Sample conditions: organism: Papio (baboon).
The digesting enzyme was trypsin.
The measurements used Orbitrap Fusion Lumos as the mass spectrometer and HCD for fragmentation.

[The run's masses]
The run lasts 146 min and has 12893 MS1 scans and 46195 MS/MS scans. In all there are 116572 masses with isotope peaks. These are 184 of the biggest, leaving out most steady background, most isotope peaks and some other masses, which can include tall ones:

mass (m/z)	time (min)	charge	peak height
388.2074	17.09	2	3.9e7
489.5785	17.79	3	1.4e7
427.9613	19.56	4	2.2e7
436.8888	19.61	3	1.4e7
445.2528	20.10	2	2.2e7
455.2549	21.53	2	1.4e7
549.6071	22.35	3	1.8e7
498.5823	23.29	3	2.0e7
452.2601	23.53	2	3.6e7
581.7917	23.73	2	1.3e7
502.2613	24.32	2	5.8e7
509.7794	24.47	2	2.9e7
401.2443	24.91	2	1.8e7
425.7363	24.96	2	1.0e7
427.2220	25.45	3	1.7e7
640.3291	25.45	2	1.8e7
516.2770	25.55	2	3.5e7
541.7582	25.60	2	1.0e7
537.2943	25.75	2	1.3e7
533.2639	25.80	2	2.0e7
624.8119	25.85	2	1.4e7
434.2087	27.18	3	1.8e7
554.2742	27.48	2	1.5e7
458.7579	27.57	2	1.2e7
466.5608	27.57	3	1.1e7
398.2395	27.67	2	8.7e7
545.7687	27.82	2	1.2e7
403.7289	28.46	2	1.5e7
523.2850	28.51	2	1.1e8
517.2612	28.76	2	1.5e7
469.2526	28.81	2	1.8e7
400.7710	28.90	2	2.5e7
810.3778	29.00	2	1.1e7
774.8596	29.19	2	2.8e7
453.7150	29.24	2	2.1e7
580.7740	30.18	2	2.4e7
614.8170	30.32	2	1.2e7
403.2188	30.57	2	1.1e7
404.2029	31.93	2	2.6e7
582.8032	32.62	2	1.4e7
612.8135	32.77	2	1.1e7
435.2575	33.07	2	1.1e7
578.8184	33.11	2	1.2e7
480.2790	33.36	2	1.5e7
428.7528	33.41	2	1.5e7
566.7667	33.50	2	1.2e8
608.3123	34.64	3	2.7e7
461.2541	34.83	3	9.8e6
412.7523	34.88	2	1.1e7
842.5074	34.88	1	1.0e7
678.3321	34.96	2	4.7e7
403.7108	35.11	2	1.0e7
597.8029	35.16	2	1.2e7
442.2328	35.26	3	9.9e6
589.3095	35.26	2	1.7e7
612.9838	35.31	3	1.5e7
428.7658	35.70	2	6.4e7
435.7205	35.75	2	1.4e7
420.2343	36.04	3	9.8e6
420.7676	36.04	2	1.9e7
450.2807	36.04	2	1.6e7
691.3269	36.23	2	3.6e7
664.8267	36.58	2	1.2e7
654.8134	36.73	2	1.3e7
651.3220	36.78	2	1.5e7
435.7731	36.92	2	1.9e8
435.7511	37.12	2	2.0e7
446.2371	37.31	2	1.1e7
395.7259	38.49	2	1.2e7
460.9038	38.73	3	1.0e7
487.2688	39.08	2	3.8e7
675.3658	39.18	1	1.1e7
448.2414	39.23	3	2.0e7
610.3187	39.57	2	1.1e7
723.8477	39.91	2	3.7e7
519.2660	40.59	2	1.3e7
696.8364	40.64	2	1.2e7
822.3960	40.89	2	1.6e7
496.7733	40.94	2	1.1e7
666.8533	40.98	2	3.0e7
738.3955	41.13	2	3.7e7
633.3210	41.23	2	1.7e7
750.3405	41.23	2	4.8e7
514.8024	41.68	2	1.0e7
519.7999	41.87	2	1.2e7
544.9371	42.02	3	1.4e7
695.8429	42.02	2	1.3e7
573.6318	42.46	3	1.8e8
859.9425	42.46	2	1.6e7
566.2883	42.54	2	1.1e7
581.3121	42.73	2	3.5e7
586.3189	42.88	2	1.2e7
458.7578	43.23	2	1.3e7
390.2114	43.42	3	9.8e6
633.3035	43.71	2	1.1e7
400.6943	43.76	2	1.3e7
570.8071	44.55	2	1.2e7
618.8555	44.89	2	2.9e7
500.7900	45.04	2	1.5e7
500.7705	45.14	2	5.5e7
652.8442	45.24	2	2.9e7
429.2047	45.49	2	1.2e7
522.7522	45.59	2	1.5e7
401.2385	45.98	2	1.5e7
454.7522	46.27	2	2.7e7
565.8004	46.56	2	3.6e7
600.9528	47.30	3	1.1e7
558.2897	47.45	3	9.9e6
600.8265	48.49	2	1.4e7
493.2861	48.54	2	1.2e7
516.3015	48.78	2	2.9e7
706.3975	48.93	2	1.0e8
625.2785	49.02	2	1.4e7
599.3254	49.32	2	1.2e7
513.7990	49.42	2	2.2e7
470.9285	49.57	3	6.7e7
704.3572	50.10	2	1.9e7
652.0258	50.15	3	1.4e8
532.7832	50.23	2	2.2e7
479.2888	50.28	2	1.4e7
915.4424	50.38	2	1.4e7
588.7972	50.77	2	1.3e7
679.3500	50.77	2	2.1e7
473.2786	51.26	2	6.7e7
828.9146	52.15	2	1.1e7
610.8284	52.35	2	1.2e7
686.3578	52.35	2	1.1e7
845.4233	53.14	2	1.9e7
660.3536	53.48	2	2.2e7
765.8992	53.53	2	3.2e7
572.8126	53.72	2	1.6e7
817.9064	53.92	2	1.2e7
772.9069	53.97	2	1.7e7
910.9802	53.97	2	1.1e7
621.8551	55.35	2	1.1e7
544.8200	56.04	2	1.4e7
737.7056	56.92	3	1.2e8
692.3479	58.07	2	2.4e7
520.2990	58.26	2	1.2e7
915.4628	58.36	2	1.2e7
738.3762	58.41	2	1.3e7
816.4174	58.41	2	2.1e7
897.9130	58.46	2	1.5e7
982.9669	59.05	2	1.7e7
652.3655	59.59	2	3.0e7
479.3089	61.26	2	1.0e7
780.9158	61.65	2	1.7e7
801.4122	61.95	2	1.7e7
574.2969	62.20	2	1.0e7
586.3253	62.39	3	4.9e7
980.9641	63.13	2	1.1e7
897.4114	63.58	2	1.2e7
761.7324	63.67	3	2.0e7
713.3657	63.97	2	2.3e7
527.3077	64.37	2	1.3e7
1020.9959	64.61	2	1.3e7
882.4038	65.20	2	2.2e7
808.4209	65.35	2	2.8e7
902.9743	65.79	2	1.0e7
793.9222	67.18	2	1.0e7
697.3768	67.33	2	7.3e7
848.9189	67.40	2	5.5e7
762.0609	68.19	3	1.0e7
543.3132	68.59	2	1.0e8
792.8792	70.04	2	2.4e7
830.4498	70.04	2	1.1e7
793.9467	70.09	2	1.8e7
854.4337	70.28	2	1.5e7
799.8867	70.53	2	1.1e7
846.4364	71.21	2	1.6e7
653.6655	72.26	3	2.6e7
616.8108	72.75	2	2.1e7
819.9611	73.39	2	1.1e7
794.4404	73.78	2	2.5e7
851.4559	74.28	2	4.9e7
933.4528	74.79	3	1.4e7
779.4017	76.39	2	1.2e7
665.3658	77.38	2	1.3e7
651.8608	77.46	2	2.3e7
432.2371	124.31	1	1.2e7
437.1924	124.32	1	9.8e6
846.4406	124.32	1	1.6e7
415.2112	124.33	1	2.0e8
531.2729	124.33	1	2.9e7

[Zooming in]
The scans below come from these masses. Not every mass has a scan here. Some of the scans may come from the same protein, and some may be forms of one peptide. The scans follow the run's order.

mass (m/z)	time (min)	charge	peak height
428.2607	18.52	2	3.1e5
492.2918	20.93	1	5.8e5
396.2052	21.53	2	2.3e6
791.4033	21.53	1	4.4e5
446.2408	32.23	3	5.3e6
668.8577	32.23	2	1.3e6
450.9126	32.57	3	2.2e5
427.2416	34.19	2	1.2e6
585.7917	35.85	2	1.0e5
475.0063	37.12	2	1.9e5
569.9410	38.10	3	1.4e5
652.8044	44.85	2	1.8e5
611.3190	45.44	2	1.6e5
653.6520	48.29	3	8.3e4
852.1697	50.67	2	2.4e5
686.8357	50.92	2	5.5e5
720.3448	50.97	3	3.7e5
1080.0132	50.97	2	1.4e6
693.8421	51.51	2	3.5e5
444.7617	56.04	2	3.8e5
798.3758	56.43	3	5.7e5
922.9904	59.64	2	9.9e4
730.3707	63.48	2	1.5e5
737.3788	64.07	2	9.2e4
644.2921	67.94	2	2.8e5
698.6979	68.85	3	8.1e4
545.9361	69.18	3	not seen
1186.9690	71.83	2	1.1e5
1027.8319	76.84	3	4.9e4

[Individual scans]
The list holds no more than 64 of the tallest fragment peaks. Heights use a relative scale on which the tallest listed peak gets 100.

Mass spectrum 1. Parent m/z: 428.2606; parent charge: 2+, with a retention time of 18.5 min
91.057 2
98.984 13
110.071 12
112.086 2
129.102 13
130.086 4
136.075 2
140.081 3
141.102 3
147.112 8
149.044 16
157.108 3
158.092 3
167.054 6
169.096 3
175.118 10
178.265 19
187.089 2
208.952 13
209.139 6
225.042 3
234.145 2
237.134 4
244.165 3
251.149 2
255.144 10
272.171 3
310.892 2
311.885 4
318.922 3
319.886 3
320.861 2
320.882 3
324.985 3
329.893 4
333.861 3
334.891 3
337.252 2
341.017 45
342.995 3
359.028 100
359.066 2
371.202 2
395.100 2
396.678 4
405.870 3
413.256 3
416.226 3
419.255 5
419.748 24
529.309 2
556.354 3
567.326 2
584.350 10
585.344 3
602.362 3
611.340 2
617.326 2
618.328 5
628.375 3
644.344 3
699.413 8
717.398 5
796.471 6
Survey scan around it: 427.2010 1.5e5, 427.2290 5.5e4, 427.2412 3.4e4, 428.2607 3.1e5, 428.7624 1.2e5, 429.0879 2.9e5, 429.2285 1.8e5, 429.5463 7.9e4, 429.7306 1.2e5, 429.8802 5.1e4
Peak labels:
ion	m/z
y1	175.12
y2	272.17
y4	416.23
y5	529.31
y6	628.38
y7	699.41
b6	584.35
y1-H2O	157.11
y1-NH3	158.09
y2-NH3	255.14
b6-NH3	567.33
a6	556.35
p-H2O++	419.26
p-NH3++	419.75
imm(R-NH3)	112.09
Sequence: RAVLGSPR
Estimated confidence: near certain, 99%
Alternative assignments: none found

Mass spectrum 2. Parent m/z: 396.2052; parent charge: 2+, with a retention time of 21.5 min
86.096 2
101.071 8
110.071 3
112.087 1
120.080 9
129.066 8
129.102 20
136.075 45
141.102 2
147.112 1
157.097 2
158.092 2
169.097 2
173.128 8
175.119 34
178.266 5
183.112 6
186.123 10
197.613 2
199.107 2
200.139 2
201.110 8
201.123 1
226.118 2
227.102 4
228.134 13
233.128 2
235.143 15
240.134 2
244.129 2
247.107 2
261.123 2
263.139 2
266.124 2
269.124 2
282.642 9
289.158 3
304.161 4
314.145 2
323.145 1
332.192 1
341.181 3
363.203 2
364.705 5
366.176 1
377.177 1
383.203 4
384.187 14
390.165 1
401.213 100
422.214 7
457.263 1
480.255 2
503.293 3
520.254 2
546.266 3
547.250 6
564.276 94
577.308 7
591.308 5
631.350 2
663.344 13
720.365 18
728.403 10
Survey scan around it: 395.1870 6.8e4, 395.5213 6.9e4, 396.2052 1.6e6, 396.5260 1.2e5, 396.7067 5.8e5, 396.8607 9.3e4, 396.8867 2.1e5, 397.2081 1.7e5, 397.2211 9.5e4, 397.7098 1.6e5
Peak labels:
ion	m/z
y1	175.12
y2	304.16
y3	401.21
y4	564.28
y4++	282.64
y5	663.34
y6	720.37
b2	129.07
b3	228.13
y1-NH3	158.09
y3-H2O	383.20
y3-NH3	384.19
y4-H2O	546.27
y4-NH3	547.25
a2	101.07
a3	200.14
int. GV-CO	129.10
int. GV	157.10
int. PE-CO	199.11
int. PE	227.10
int. YP-CO	233.13
int. VY-CO	235.14
int. YP	261.12
int. VY	263.14
int. YPE	390.17
imm(R-NH3)	112.09
imm(Y)	136.08
Sequence: AGVYPER
Estimated confidence: near certain, 99%
Alternative assignments: none found

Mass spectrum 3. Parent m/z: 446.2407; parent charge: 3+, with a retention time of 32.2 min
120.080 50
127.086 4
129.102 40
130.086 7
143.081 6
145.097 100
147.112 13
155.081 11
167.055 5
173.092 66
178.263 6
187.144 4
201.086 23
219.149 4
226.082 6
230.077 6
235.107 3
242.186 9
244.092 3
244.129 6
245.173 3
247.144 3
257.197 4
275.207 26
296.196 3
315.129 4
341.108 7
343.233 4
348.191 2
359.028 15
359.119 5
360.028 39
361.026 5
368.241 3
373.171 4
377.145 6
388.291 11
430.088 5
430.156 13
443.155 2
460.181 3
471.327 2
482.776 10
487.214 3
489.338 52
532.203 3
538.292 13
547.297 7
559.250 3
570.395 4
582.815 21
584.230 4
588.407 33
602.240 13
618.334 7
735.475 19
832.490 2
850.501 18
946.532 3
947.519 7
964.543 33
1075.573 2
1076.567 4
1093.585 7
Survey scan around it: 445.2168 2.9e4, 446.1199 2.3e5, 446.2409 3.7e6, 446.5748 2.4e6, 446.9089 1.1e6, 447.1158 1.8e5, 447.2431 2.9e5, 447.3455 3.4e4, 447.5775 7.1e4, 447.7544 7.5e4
Peak labels:
ion	m/z
y1	147.11
y2	275.21
y3	388.29
y4	489.34
y4++	245.17
y5	588.41
y6	735.48
y6++	368.24
y7	850.50
y8	964.54
y8++	482.78
y9	1093.59
y9++	547.30
y10++	582.82
y11++	618.33
b2	173.09
b3	244.13
b4	373.17
b5	487.21
b6	602.24
y1-H2O	129.10
y1-NH3	130.09
y2-H2O	257.20
y4-H2O	471.33
y5-H2O	570.40
y7-H2O	832.49
y8-H2O	946.53
y8-NH3	947.52
y9-H2O	1075.57
y9-NH3	1076.57
y9-H2O++	538.29
b2-H2O	155.08
b6-H2O	584.23
a2	145.10
int. AA	143.08
int. AE	201.09
int. FV-CO	219.15
int. EN-H2O	226.08
int. ND	230.08
int. LK	242.19
int. EN	244.09
int. FV	247.14
int. AEN	315.13
int. END-H2O	341.11
int. TLK	343.23
int. FVT	348.19
int. END	359.12
int. NDF	377.15
int. AEND	430.16
imm(F)	120.08
Sequence: TAAENDFVTLKK
Estimated confidence: near certain, 99%
Alternative assignments: none found

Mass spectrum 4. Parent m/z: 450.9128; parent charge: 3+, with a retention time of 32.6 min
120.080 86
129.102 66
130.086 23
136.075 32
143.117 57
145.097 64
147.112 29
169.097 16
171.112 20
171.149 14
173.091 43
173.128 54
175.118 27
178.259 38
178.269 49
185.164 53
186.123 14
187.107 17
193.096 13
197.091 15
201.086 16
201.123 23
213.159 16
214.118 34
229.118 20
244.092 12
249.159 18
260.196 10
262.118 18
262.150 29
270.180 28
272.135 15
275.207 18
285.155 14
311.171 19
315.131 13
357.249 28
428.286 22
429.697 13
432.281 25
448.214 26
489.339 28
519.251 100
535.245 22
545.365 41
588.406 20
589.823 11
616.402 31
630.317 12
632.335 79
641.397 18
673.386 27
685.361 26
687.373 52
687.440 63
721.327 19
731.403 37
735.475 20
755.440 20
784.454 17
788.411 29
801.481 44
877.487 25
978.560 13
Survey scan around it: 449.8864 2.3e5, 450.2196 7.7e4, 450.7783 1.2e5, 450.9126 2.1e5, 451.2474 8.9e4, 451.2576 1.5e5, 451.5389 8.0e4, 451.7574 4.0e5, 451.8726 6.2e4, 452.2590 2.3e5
Peak labels: no assignments
Sequence: no reliable match

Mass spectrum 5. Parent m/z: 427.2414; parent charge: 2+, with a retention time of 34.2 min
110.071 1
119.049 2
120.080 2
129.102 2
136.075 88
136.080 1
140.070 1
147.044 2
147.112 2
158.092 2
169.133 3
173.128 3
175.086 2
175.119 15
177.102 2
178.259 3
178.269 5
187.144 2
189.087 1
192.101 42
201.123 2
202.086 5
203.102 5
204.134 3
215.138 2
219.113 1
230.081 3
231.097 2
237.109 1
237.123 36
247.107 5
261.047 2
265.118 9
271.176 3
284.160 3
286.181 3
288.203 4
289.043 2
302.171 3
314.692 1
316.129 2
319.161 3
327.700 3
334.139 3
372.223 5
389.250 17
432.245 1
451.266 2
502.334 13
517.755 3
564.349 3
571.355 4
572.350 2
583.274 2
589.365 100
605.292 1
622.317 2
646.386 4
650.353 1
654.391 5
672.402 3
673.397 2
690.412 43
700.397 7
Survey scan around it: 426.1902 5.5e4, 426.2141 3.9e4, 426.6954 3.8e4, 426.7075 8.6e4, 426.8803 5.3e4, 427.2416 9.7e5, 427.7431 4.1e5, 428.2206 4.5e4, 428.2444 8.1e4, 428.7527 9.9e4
Peak labels:
ion	m/z
y1	175.12
y2	288.20
y3	389.25
y4	502.33
y5	589.37
y6	690.41
b2	265.12
y1-NH3	158.09
y2-NH3	271.18
y3-NH3	372.22
y5-H2O	571.36
y5-H2O++	286.18
y6-H2O	672.40
b2-H2O	247.11
b3-H2O	334.14
a2	237.12
int. SL-CO	173.13
int. LT-CO	187.14
int. TS	189.09
int. SL	201.12
int. LT	215.14
int. TSL-H2O	284.16
int. TSL	302.17
imm(Y)	136.08
Sequence: YTSLTLR
Estimated confidence: near certain, 99%
Alternative assignments: none found

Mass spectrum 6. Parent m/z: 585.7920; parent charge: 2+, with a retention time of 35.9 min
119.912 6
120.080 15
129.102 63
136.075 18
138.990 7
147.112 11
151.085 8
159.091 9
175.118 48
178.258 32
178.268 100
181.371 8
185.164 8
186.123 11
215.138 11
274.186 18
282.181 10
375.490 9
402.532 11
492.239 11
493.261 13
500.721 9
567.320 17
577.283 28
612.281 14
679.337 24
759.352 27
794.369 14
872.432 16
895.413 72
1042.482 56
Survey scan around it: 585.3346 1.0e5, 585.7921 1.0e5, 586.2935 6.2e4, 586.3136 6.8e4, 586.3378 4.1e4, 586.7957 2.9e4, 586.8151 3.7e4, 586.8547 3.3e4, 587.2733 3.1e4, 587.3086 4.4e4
Peak labels:
ion	m/z
y1	175.12
y2	274.19
y5	679.34
y6	794.37
y7	895.41
y8	1042.48
b4	492.24
p-NH3++	577.28
imm(F)	120.08
Sequence: KFTDFEEVR
Estimated confidence: near certain, 99%
Alternative assignments: none found

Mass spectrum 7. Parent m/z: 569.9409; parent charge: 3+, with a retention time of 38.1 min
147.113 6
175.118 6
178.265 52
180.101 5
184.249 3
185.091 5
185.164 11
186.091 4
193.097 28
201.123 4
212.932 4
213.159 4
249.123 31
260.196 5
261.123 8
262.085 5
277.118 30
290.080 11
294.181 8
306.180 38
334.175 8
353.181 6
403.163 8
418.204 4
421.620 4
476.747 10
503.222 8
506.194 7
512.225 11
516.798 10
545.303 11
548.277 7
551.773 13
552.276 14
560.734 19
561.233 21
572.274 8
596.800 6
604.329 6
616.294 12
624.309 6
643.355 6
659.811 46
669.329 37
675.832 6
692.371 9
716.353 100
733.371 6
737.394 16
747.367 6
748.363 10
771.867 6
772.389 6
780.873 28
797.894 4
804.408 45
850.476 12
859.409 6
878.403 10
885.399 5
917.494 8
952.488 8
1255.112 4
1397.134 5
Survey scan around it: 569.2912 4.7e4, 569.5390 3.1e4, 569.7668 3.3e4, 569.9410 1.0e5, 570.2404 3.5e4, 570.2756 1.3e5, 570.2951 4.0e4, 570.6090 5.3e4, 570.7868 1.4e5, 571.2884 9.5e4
Peak labels:
ion	m/z
y1	175.12
y9++	551.77
y10++	616.29
y11++	659.81
y12++	716.35
y13++	780.87
b2	277.12
y13-H2O++	771.87
a2	249.12
y9++ 13C	552.28
Sequence: FELSENC[Propionamide]SERPGLR
Estimated confidence: long shot, 35%
Alternative assignments: something unlisted [likely, 65%]

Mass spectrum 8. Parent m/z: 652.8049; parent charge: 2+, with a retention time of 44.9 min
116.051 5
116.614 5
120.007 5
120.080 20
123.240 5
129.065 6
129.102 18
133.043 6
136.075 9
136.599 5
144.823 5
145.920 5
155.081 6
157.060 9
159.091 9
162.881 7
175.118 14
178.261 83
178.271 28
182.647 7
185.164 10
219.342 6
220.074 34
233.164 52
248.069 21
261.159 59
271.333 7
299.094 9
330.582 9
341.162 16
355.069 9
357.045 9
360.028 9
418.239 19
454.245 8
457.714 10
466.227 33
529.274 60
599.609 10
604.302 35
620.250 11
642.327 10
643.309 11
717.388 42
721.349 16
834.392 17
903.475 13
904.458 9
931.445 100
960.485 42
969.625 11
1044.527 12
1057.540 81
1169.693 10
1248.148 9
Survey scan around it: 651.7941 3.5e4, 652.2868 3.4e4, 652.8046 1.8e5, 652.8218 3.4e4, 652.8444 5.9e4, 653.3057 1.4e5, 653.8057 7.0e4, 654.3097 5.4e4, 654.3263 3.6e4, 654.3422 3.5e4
Peak labels:
ion	m/z
y1	175.12
y4	418.24
y6	604.30
y7	717.39
y9	960.49
y10	1057.54
y10++	529.27
b2	248.07
a1	133.04
a2	220.07
int. PGW	341.16
int. PGWL	454.25
imm(W)	159.09
Sequence: C[Carbamidomethyl]SPGWLADGSVR
Estimated confidence: near certain, 99%
Alternative assignments: none found

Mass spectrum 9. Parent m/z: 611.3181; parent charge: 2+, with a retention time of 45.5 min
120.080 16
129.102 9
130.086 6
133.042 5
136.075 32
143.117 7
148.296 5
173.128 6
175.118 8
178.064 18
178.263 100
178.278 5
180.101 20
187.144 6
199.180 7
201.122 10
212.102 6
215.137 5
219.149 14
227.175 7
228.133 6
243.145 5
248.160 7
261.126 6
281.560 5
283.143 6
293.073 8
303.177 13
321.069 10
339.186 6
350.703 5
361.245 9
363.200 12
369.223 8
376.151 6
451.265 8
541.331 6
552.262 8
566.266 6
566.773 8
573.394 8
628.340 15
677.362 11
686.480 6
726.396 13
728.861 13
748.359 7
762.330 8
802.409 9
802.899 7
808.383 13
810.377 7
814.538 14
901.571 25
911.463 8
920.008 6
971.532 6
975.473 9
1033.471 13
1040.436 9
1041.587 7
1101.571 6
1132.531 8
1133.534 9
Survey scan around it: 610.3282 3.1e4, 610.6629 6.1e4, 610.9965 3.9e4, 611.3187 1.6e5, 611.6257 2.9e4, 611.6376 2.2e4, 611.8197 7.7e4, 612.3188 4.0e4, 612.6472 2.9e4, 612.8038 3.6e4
Peak labels:
ion	m/z
y2	248.16
y3	361.25
y5	573.39
y6	686.48
y8	814.54
y9	901.57
b2	321.07
b7	762.33
y1-H2O	129.10
y1-NH3	130.09
a1	133.04
a2	293.07
Sequence: C[Carbamidomethyl]C[Carbamidomethyl]SGAIIVLTK
Estimated confidence: near certain, 99%
Alternative assignments: none found

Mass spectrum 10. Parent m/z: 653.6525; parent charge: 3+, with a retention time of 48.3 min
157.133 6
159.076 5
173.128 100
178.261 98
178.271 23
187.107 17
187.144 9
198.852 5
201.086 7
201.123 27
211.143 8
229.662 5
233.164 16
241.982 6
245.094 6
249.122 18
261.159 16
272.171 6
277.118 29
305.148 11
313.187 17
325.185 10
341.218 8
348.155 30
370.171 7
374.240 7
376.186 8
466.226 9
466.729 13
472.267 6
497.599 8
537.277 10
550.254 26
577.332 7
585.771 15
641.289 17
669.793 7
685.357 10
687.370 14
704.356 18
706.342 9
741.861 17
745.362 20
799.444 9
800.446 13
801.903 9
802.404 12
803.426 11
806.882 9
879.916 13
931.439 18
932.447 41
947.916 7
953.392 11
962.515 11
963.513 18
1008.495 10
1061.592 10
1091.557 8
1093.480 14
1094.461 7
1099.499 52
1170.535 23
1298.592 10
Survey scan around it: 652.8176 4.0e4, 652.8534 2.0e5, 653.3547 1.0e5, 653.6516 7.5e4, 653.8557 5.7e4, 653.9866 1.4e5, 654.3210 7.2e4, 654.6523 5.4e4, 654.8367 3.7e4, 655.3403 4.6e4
Peak labels:
ion	m/z
y9	1099.50
y9++	550.25
y10	1170.54
y10++	585.77
y11	1298.59
y12++	706.34
y13++	741.86
y15++	879.92
b2	201.12
y11-NH3++	641.29
a2	173.13
int. ALQ	313.19
int. FEA	348.16
int. VFE	376.19
Sequence: TVFEALQAPAC[Carbamidomethyl]HE[Methyl]NMVK
Estimated confidence: long shot, 35%
Alternative assignments: something unlisted [likely, 65%]

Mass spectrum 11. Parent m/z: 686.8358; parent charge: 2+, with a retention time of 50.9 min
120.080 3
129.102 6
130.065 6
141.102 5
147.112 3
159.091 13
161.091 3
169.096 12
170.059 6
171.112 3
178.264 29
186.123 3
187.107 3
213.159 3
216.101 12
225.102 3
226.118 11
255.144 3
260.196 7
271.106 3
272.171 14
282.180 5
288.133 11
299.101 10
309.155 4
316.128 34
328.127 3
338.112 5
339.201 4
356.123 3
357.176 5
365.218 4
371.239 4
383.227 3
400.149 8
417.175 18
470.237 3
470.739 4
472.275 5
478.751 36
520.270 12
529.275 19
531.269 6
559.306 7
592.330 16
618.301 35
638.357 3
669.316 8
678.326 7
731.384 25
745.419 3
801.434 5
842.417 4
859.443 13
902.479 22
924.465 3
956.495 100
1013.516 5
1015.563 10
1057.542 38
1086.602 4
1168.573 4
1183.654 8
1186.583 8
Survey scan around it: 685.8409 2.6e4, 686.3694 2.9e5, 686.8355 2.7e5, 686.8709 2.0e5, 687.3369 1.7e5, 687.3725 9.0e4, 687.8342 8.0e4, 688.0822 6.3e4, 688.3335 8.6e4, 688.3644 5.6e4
Peak labels:
ion	m/z
y2	272.17
y3	371.24
y4	531.27
y5	618.30
y6	731.38
y7	859.44
y8	956.50
y8++	478.75
y9	1057.54
y9++	529.28
y10	1186.58
b2	316.13
b3	417.18
y2-NH3	255.14
y8-NH3++	470.24
y9-H2O++	520.27
y10-H2O	1168.57
a2	288.13
p-NH3++	678.33
int. PQ	226.12
int. PQI	339.20
imm(W)	159.09
Sequence: WETPQISC[Carbamidomethyl]VPR
Estimated confidence: near certain, 99%
Alternative assignments: none found
Probable second peptide in the scan: STPAITLESPDIK, charge 2, m/z 686.37; its peaks: y1 147.11, y2 260.20, b4 357.18, y4 472.28, y5 559.31, y7 801.43, y8 902.48, y9 1015.56, y10 1086.60, y11 1183.65

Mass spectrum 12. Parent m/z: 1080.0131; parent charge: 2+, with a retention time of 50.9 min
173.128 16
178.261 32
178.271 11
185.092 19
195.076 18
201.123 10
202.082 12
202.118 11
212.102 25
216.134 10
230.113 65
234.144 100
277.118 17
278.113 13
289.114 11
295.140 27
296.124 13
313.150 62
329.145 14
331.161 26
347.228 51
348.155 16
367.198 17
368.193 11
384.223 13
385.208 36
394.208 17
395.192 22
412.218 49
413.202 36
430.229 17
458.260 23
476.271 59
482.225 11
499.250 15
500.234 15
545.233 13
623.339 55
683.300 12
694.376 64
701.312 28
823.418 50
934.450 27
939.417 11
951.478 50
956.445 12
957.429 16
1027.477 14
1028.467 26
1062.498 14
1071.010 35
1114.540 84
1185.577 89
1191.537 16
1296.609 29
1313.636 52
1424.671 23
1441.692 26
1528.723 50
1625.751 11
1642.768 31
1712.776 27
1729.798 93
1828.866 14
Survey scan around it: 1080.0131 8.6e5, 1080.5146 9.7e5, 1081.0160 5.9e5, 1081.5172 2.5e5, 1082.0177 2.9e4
Peak labels:
ion	m/z
y2	234.14
y3	347.23
y4	476.27
y5	623.34
y6	694.38
y7	823.42
y8	951.48
y9	1114.54
y10	1185.58
y11	1313.64
y12	1441.69
y13	1528.72
y14	1642.77
y15	1729.80
y16	1828.87
b2	230.11
b3	331.16
b4	430.23
y2-H2O	216.13
y4-H2O	458.26
y8-NH3	934.45
y11-NH3	1296.61
y12-NH3	1424.67
y14-NH3	1625.75
y15-NH3	1712.78
b2-H2O	212.10
b3-H2O	313.15
b4-H2O	412.22
b4-NH3	413.20
b5-H2O	499.25
b5-NH3	500.23
b7-NH3	701.31
b9-H2O	956.45
b9-NH3	957.43
b10-H2O	1027.48
b10-NH3	1028.47
a2	202.12
p-H2O++	1071.01
int. TV-CO	173.13
int. TV	201.12
int. SN	202.08
int. FE	277.12
int. SNS	289.11
int. QEA	329.15
int. EAF	348.16
Sequence: QTTVSNSQQAYQEAFEISK
Estimated confidence: near certain, 99%
Alternative assignments: none found

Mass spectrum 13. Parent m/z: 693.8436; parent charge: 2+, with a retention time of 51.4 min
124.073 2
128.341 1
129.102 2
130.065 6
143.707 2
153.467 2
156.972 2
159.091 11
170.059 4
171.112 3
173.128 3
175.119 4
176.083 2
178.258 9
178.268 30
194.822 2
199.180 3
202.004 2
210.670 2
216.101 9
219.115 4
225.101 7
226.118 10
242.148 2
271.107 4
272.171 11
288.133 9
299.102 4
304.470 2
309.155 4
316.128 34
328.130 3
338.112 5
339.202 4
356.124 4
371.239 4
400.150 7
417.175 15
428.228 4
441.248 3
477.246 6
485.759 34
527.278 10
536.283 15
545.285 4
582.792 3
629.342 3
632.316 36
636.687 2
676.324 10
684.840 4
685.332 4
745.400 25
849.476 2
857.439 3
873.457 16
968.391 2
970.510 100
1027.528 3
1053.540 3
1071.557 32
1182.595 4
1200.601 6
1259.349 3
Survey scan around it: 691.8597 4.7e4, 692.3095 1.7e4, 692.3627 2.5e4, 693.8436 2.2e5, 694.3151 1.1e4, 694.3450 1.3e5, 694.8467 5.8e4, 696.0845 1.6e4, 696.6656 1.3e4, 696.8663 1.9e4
Compared with scan 11, the neutral mass is about 14.02 Da heavier. Recurring here: that scan's b2, b3, y2 and y3. Shifted by that mass: scan 11's y4 to 545.29, y5 to 632.32, y6 to 745.40, y7 to 873.46, y8 to 970.51.
Peak labels:
ion	m/z
y1	175.12
y2	272.17
y3	371.24
y4	545.29
y5	632.32
y6	745.40
y7	873.46
y8	970.51
y8++	485.76
y9	1071.56
y9++	536.28
y10	1200.60
b2	316.13
b3	417.18
y7-H2O++	428.23
y8-NH3++	477.25
y9-H2O	1053.54
y9-H2O++	527.28
y10-H2O	1182.60
a2	288.13
p-H2O++	684.84
p-NH3++	685.33
int. PQ	226.12
int. QI	242.15
int. PQI	339.20
imm(W)	159.09
Sequence: WETPQISC[Propionamide]VPR
Estimated confidence: very likely, 90%
Alternative assignments: none found

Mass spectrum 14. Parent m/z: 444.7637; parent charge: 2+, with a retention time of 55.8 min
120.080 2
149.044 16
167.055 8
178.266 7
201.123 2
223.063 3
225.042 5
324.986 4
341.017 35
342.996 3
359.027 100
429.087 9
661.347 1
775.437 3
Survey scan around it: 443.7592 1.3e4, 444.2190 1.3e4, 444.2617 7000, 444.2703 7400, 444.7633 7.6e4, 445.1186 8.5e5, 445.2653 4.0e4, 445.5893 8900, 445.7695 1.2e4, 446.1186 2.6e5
Peak labels: no assignments
Sequence: none found

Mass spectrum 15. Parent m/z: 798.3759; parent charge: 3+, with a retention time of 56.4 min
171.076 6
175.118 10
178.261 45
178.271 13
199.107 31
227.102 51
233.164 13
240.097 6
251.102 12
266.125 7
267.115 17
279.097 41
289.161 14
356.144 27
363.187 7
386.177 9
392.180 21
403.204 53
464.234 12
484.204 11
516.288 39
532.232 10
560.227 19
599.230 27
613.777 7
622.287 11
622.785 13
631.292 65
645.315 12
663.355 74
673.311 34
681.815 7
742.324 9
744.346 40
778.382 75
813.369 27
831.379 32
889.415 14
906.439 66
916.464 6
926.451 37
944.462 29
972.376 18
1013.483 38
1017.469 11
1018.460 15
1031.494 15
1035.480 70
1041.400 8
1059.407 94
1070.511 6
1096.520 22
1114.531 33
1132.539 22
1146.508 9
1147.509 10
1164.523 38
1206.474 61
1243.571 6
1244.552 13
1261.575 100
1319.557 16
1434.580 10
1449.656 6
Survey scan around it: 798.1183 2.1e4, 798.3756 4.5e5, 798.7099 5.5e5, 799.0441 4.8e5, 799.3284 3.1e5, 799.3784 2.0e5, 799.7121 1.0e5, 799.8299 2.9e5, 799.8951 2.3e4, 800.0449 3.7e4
Peak labels:
ion	m/z
y1	175.12
y2	289.16
y3	403.20
y4	516.29
y5	663.36
y6	778.38
y7	906.44
y8	1035.48
y9	1164.52
y10	1261.58
y10++	631.29
y11++	681.82
y12	1449.66
b5	560.23
b6	673.31
b7	744.35
b8	831.38
b9	944.46
b10	1031.49
b11	1132.54
y3-NH3	386.18
y7-NH3	889.42
y8-H2O	1017.47
y8-NH3	1018.46
y9-H2O	1146.51
y10-H2O	1243.57
y10-NH3	1244.55
y10-H2O++	622.29
y10-NH3++	622.79
b8-H2O	813.37
b9-H2O	926.45
b10-H2O	1013.48
b11-H2O	1114.53
a2	267.12
a5	532.23
a6	645.32
a9	916.46
int. TP	199.11
int. PE	227.10
int. GAH	266.13
int. PEE	356.14
int. PEEQ	484.20
int. PEEQD	599.23
y9-H2O 13C	1147.51
Sequence: MYGAHLASISTPEEQDFINNR
Estimated confidence: near certain, 99%
Alternative assignments: none found
Probable second peptide in the scan: YDLFSDDYDTSEK, charge 2, m/z 799.33; its peaks: b2 279.10, y3 363.19, b3 392.18, y4 464.23, y6 742.32, y8 972.38, y9 1059.41, y10 1206.47, y11 1319.56, y12 1434.58

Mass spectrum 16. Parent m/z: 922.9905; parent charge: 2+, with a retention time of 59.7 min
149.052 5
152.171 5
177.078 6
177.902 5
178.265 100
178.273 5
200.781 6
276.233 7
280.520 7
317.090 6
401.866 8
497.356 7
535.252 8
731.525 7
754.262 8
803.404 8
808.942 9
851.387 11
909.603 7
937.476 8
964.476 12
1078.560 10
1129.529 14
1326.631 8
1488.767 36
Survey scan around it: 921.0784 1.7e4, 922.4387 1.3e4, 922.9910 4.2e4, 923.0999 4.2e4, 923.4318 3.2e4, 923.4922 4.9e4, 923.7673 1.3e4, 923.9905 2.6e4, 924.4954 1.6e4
Peak labels:
ion	m/z
y4	535.25
y7	851.39
y8	964.48
y13	1488.77
y14++	808.94
Sequence: DLKPSNLLINTTC[Carbamidomethyl]DLK
Estimated confidence: toss-up, 45%
Alternative assignments: DLKPSNLLLNTTC[Carbamidomethyl]DLK [toss-up, 45%]

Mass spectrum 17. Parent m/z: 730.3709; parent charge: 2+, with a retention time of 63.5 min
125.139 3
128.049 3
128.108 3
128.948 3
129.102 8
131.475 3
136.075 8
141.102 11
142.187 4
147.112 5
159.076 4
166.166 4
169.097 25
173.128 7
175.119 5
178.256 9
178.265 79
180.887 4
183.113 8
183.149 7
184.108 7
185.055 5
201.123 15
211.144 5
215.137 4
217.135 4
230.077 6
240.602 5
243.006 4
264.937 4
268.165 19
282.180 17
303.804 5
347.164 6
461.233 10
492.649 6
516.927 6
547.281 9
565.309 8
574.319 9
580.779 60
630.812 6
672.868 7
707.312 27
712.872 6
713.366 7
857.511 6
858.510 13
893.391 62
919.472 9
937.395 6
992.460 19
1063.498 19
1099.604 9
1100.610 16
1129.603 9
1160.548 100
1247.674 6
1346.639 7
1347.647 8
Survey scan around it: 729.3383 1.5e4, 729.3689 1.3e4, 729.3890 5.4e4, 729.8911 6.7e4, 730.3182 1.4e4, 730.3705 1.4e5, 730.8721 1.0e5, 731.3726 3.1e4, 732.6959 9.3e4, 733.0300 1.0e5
Peak labels:
ion	m/z
y3	347.16
y5	547.28
y6	707.31
y7	893.39
y8	992.46
y9	1063.50
y10	1160.55
y10++	580.78
y12	1346.64
b2	201.12
b2-H2O	183.11
b3-H2O	282.18
a2	173.13
int. PA-CO	141.10
int. PA	169.10
int. VPA	268.17
y12 13C	1347.65
Sequence: ISVPAVWC[Carbamidomethyl]TVGRD
Estimated confidence: near certain, 99%
Alternative assignments: none found

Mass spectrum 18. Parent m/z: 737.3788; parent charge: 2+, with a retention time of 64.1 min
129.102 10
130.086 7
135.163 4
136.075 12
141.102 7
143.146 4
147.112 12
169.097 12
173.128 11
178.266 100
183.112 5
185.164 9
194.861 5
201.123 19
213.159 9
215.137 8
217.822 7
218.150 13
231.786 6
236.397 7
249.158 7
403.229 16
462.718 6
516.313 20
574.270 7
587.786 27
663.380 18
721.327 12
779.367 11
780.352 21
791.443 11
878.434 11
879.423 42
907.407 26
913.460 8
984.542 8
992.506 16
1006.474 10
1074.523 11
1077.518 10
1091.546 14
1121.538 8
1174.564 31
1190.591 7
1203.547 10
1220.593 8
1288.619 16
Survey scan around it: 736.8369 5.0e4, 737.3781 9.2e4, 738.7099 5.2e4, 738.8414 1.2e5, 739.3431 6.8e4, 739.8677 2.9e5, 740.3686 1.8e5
Against scan 17, this peptide measures about 14.02 Da heavier. Shared peaks include that scan's b2. Shifted by that mass: scan 17's y6 to 721.33, y7 to 907.41, y8 to 1006.47, y9 to 1077.52, y10 to 1174.56.
Peak labels:
ion	m/z
y6	721.33
y7	907.41
y8	1006.47
y9	1077.52
y10	1174.56
y10++	587.79
b2	201.12
b8	913.46
b2-H2O	183.11
a2	173.13
Sequence: ISVPAVWC[Carbamidomethyl]TVGRD[Methyl]
Estimated confidence: toss-up, 50%
Alternative assignments: ISVPAVWC[Carbamidomethyl]TVGR[Methyl]D [long shot, 35%]; something unlisted [long shot, 15%]

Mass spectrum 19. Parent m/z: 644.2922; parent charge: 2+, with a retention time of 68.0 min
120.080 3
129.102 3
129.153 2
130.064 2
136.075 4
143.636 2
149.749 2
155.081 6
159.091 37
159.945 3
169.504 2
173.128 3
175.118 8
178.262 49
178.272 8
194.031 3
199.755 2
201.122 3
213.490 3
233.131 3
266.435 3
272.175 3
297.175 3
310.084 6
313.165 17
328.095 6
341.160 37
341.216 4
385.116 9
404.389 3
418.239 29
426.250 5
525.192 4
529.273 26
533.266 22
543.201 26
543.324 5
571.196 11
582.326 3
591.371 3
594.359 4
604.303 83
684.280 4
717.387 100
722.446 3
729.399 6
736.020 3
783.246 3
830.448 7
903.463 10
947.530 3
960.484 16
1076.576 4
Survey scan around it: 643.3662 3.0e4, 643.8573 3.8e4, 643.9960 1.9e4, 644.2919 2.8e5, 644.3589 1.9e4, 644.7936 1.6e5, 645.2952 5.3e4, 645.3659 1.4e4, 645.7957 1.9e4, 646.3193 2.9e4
Against scan 8, the neutral mass is about 17.03 Da lighter. Recurring here: scan 8's y1, y4, y6, y7, y9 and y10++.
Peak labels:
ion	m/z
y1	175.12
y4	418.24
y5	533.27
y6	604.30
y7	717.39
y8	903.46
y9	960.48
y10++	529.27
b3	328.10
b4	385.12
b5	571.20
b6	684.28
b3-H2O	310.08
a5	543.20
int. PG	155.08
int. PGW	341.16
imm(W)	159.09
Sequence: C[Pyro-carbamidomethyl]SPGWLADGSVR
Estimated confidence: likely, 75%
Alternative assignments: something unlisted [long shot, 25%]

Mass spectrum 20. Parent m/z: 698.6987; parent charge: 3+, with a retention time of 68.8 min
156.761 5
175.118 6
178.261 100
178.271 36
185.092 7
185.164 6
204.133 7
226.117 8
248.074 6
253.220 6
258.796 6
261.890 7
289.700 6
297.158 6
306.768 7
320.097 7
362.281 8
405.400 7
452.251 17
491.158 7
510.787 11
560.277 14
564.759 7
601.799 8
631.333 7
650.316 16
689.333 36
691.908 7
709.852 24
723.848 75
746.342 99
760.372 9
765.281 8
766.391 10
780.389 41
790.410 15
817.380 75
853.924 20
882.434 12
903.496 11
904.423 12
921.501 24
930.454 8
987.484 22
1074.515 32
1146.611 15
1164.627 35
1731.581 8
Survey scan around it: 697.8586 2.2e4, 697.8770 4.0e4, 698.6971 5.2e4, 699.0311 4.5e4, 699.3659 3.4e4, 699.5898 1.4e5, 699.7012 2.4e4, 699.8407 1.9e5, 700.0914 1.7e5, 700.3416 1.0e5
Peak labels:
ion	m/z
y1	175.12
y4	560.28
y6	746.34
y7	817.38
y8	930.45
y9	987.48
y10	1074.52
b2	185.09
b10	921.50
b13	1164.63
b9-H2O	790.41
b10-H2O	903.50
b13-H2O	1146.61
int. PPSGI	452.25
Sequence: SPPPSGIATLVSGIAGEEQQR
Estimated confidence: near certain, 99%
Alternative assignments: none found

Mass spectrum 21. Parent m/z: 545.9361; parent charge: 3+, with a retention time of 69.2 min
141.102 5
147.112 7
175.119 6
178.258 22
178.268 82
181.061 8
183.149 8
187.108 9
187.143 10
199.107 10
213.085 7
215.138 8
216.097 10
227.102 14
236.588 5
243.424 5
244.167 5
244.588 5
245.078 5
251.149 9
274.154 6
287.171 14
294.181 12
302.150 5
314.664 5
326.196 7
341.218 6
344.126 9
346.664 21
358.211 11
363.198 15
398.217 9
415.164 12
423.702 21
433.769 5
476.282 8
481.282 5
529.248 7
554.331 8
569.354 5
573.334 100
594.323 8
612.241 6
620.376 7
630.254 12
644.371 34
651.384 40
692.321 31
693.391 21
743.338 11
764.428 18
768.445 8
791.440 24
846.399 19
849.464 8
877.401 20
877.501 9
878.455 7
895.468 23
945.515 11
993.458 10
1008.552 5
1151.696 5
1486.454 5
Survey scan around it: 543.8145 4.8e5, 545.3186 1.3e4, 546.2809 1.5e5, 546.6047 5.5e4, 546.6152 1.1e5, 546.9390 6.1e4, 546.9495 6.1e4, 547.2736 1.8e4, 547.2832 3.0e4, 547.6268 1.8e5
Peak labels:
ion	m/z
y1	147.11
y2	244.17
y3++	187.11
y5	573.33
y5++	287.17
y6	644.37
Sequence: MLMPMASVMAVTEPK
Estimated confidence: very likely, 90%
Alternative assignments: none found

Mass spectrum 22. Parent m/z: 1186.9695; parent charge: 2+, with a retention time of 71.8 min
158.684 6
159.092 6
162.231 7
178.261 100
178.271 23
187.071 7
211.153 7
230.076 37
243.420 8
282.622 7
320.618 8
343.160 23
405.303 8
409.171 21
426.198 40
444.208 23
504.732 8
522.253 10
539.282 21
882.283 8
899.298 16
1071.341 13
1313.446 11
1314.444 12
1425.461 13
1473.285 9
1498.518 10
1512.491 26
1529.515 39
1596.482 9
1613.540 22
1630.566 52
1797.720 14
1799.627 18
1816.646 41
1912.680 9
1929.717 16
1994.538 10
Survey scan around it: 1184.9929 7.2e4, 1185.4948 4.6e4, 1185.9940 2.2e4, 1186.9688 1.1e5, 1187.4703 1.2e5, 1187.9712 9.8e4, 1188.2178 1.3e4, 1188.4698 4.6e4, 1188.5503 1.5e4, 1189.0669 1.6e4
Peak labels:
ion	m/z
y9	899.30
y11	1071.34
y13	1313.45
y15	1529.52
y16	1630.57
y17	1816.65
y18	1929.72
b2	230.08
b3	343.16
b4	444.21
b16	1797.72
y14-NH3	1425.46
y15-NH3	1512.49
y16-NH3	1613.54
y17-NH3	1799.63
b4-H2O	426.20
b5-H2O	539.28
int. DA	187.07
imm(W)	159.09
y13 13C	1314.44
Sequence: DNLTLWTSENQGDEGDAGEGEN, carrying a sodium ion in place of a proton (+21.982 Da) at an undetermined site
Estimated confidence: toss-up, 40%
Alternative assignments: something unlisted [toss-up, 60%]

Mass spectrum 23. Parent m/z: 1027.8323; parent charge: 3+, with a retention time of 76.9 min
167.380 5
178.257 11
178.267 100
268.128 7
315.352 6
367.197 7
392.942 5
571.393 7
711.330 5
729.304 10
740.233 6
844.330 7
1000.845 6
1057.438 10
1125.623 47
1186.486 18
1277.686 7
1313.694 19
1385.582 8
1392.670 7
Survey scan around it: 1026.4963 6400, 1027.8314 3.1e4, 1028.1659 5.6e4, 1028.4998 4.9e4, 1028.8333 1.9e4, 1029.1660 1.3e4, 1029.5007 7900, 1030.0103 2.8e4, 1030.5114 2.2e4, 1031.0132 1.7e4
Peak labels:
ion	m/z
y5	571.39
y11	1125.62
y13	1313.69
b7	729.30
b8	844.33
b11	1057.44
b12	1186.49
Sequence: DPSSNDIN[Deamidated]GGVEPTPSTVSTPSPSADLLGLR
Estimated confidence: toss-up, 55%
Alternative assignments: something unlisted [toss-up, 45%]

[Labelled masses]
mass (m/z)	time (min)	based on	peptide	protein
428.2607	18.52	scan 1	RAVLGSPR	BCAN
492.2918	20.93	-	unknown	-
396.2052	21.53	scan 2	AGVYPER	DNM1
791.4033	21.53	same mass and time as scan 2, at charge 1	AGVYPER	DNM1
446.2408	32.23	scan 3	TAAENDFVTLKK	KRT2 of Homo sapiens (or a close relative), a contaminant
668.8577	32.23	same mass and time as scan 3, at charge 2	TAAENDFVTLKK	KRT2 of Homo sapiens (or a close relative), a contaminant
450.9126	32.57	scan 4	unknown	-
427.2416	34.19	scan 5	YTSLTLR	WDR1
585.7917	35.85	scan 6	KFTDFEEVR	DNM1
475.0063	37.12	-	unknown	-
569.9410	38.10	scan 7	FELSENC[Propionamide]SERPGLR (only a guess)	DCTN1, if the peptide is right
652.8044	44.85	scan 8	C[Carbamidomethyl]SPGWLADGSVR	BCAN
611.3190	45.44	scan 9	C[Carbamidomethyl]C[Carbamidomethyl]SGAIIVLTK	a variant or close relative of PKM
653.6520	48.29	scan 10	TVFEALQAPAC[Carbamidomethyl]HE[Methyl]NMVK (only a guess)	AP2A1, if the peptide is right
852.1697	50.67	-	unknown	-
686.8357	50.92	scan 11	WETPQISC[Carbamidomethyl]VPR	BCAN
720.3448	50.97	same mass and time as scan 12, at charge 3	QTTVSNSQQAYQEAFEISK	YWHAB
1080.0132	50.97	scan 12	QTTVSNSQQAYQEAFEISK	YWHAB
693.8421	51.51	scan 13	WETPQISC[Propionamide]VPR	BCAN
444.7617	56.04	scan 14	unknown	-
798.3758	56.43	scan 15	MYGAHLASISTPEEQDFINNR	BCAN
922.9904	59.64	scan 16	DLKPSNLLINTTC[Carbamidomethyl]DLK (I or L uncertain)	MAPK1
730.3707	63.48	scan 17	ISVPAVWC[Carbamidomethyl]TVGRD	NECAB2
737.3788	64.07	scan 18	ISVPAVWC[Carbamidomethyl]TVGRD[Methyl] (site uncertain)	NECAB2
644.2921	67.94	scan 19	C[Pyro-carbamidomethyl]SPGWLADGSVR (uncertain)	BCAN, if the peptide is right
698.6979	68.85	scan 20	SPPPSGIATLVSGIAGEEQQR	DCTN1
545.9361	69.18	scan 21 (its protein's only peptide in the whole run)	MLMPMASVMAVTEPK	FICD (rests on one peptide)
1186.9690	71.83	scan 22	DNLTLWTSENQGDEGDAGEGEN, carrying a sodium ion in place of a proton (+21.982 Da) at an undetermined site (only a guess)	YWHAB, if the peptide is right
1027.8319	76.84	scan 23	DPSSNDIN[Deamidated]GGVEPTPSTVSTPSPSADLLGLR (uncertain)	AP2A1, if the peptide is right

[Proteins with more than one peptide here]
- Scans 1, 8, 11, 13 and 15: 4 peptides of Brevican core protein (BCAN, A0A096NDK6, Papio anubis). These scans cover residues 114-121, 346-357, 762-782 and 908-918 of its 962 residues. Scan 19 may belong here too.
- Scans 2 and 6: 2 peptides of Dynamin-1 (DNM1, A0A096P0L7, Papio anubis). These scans cover residues 90-98 and 623-629 of its 864 residues.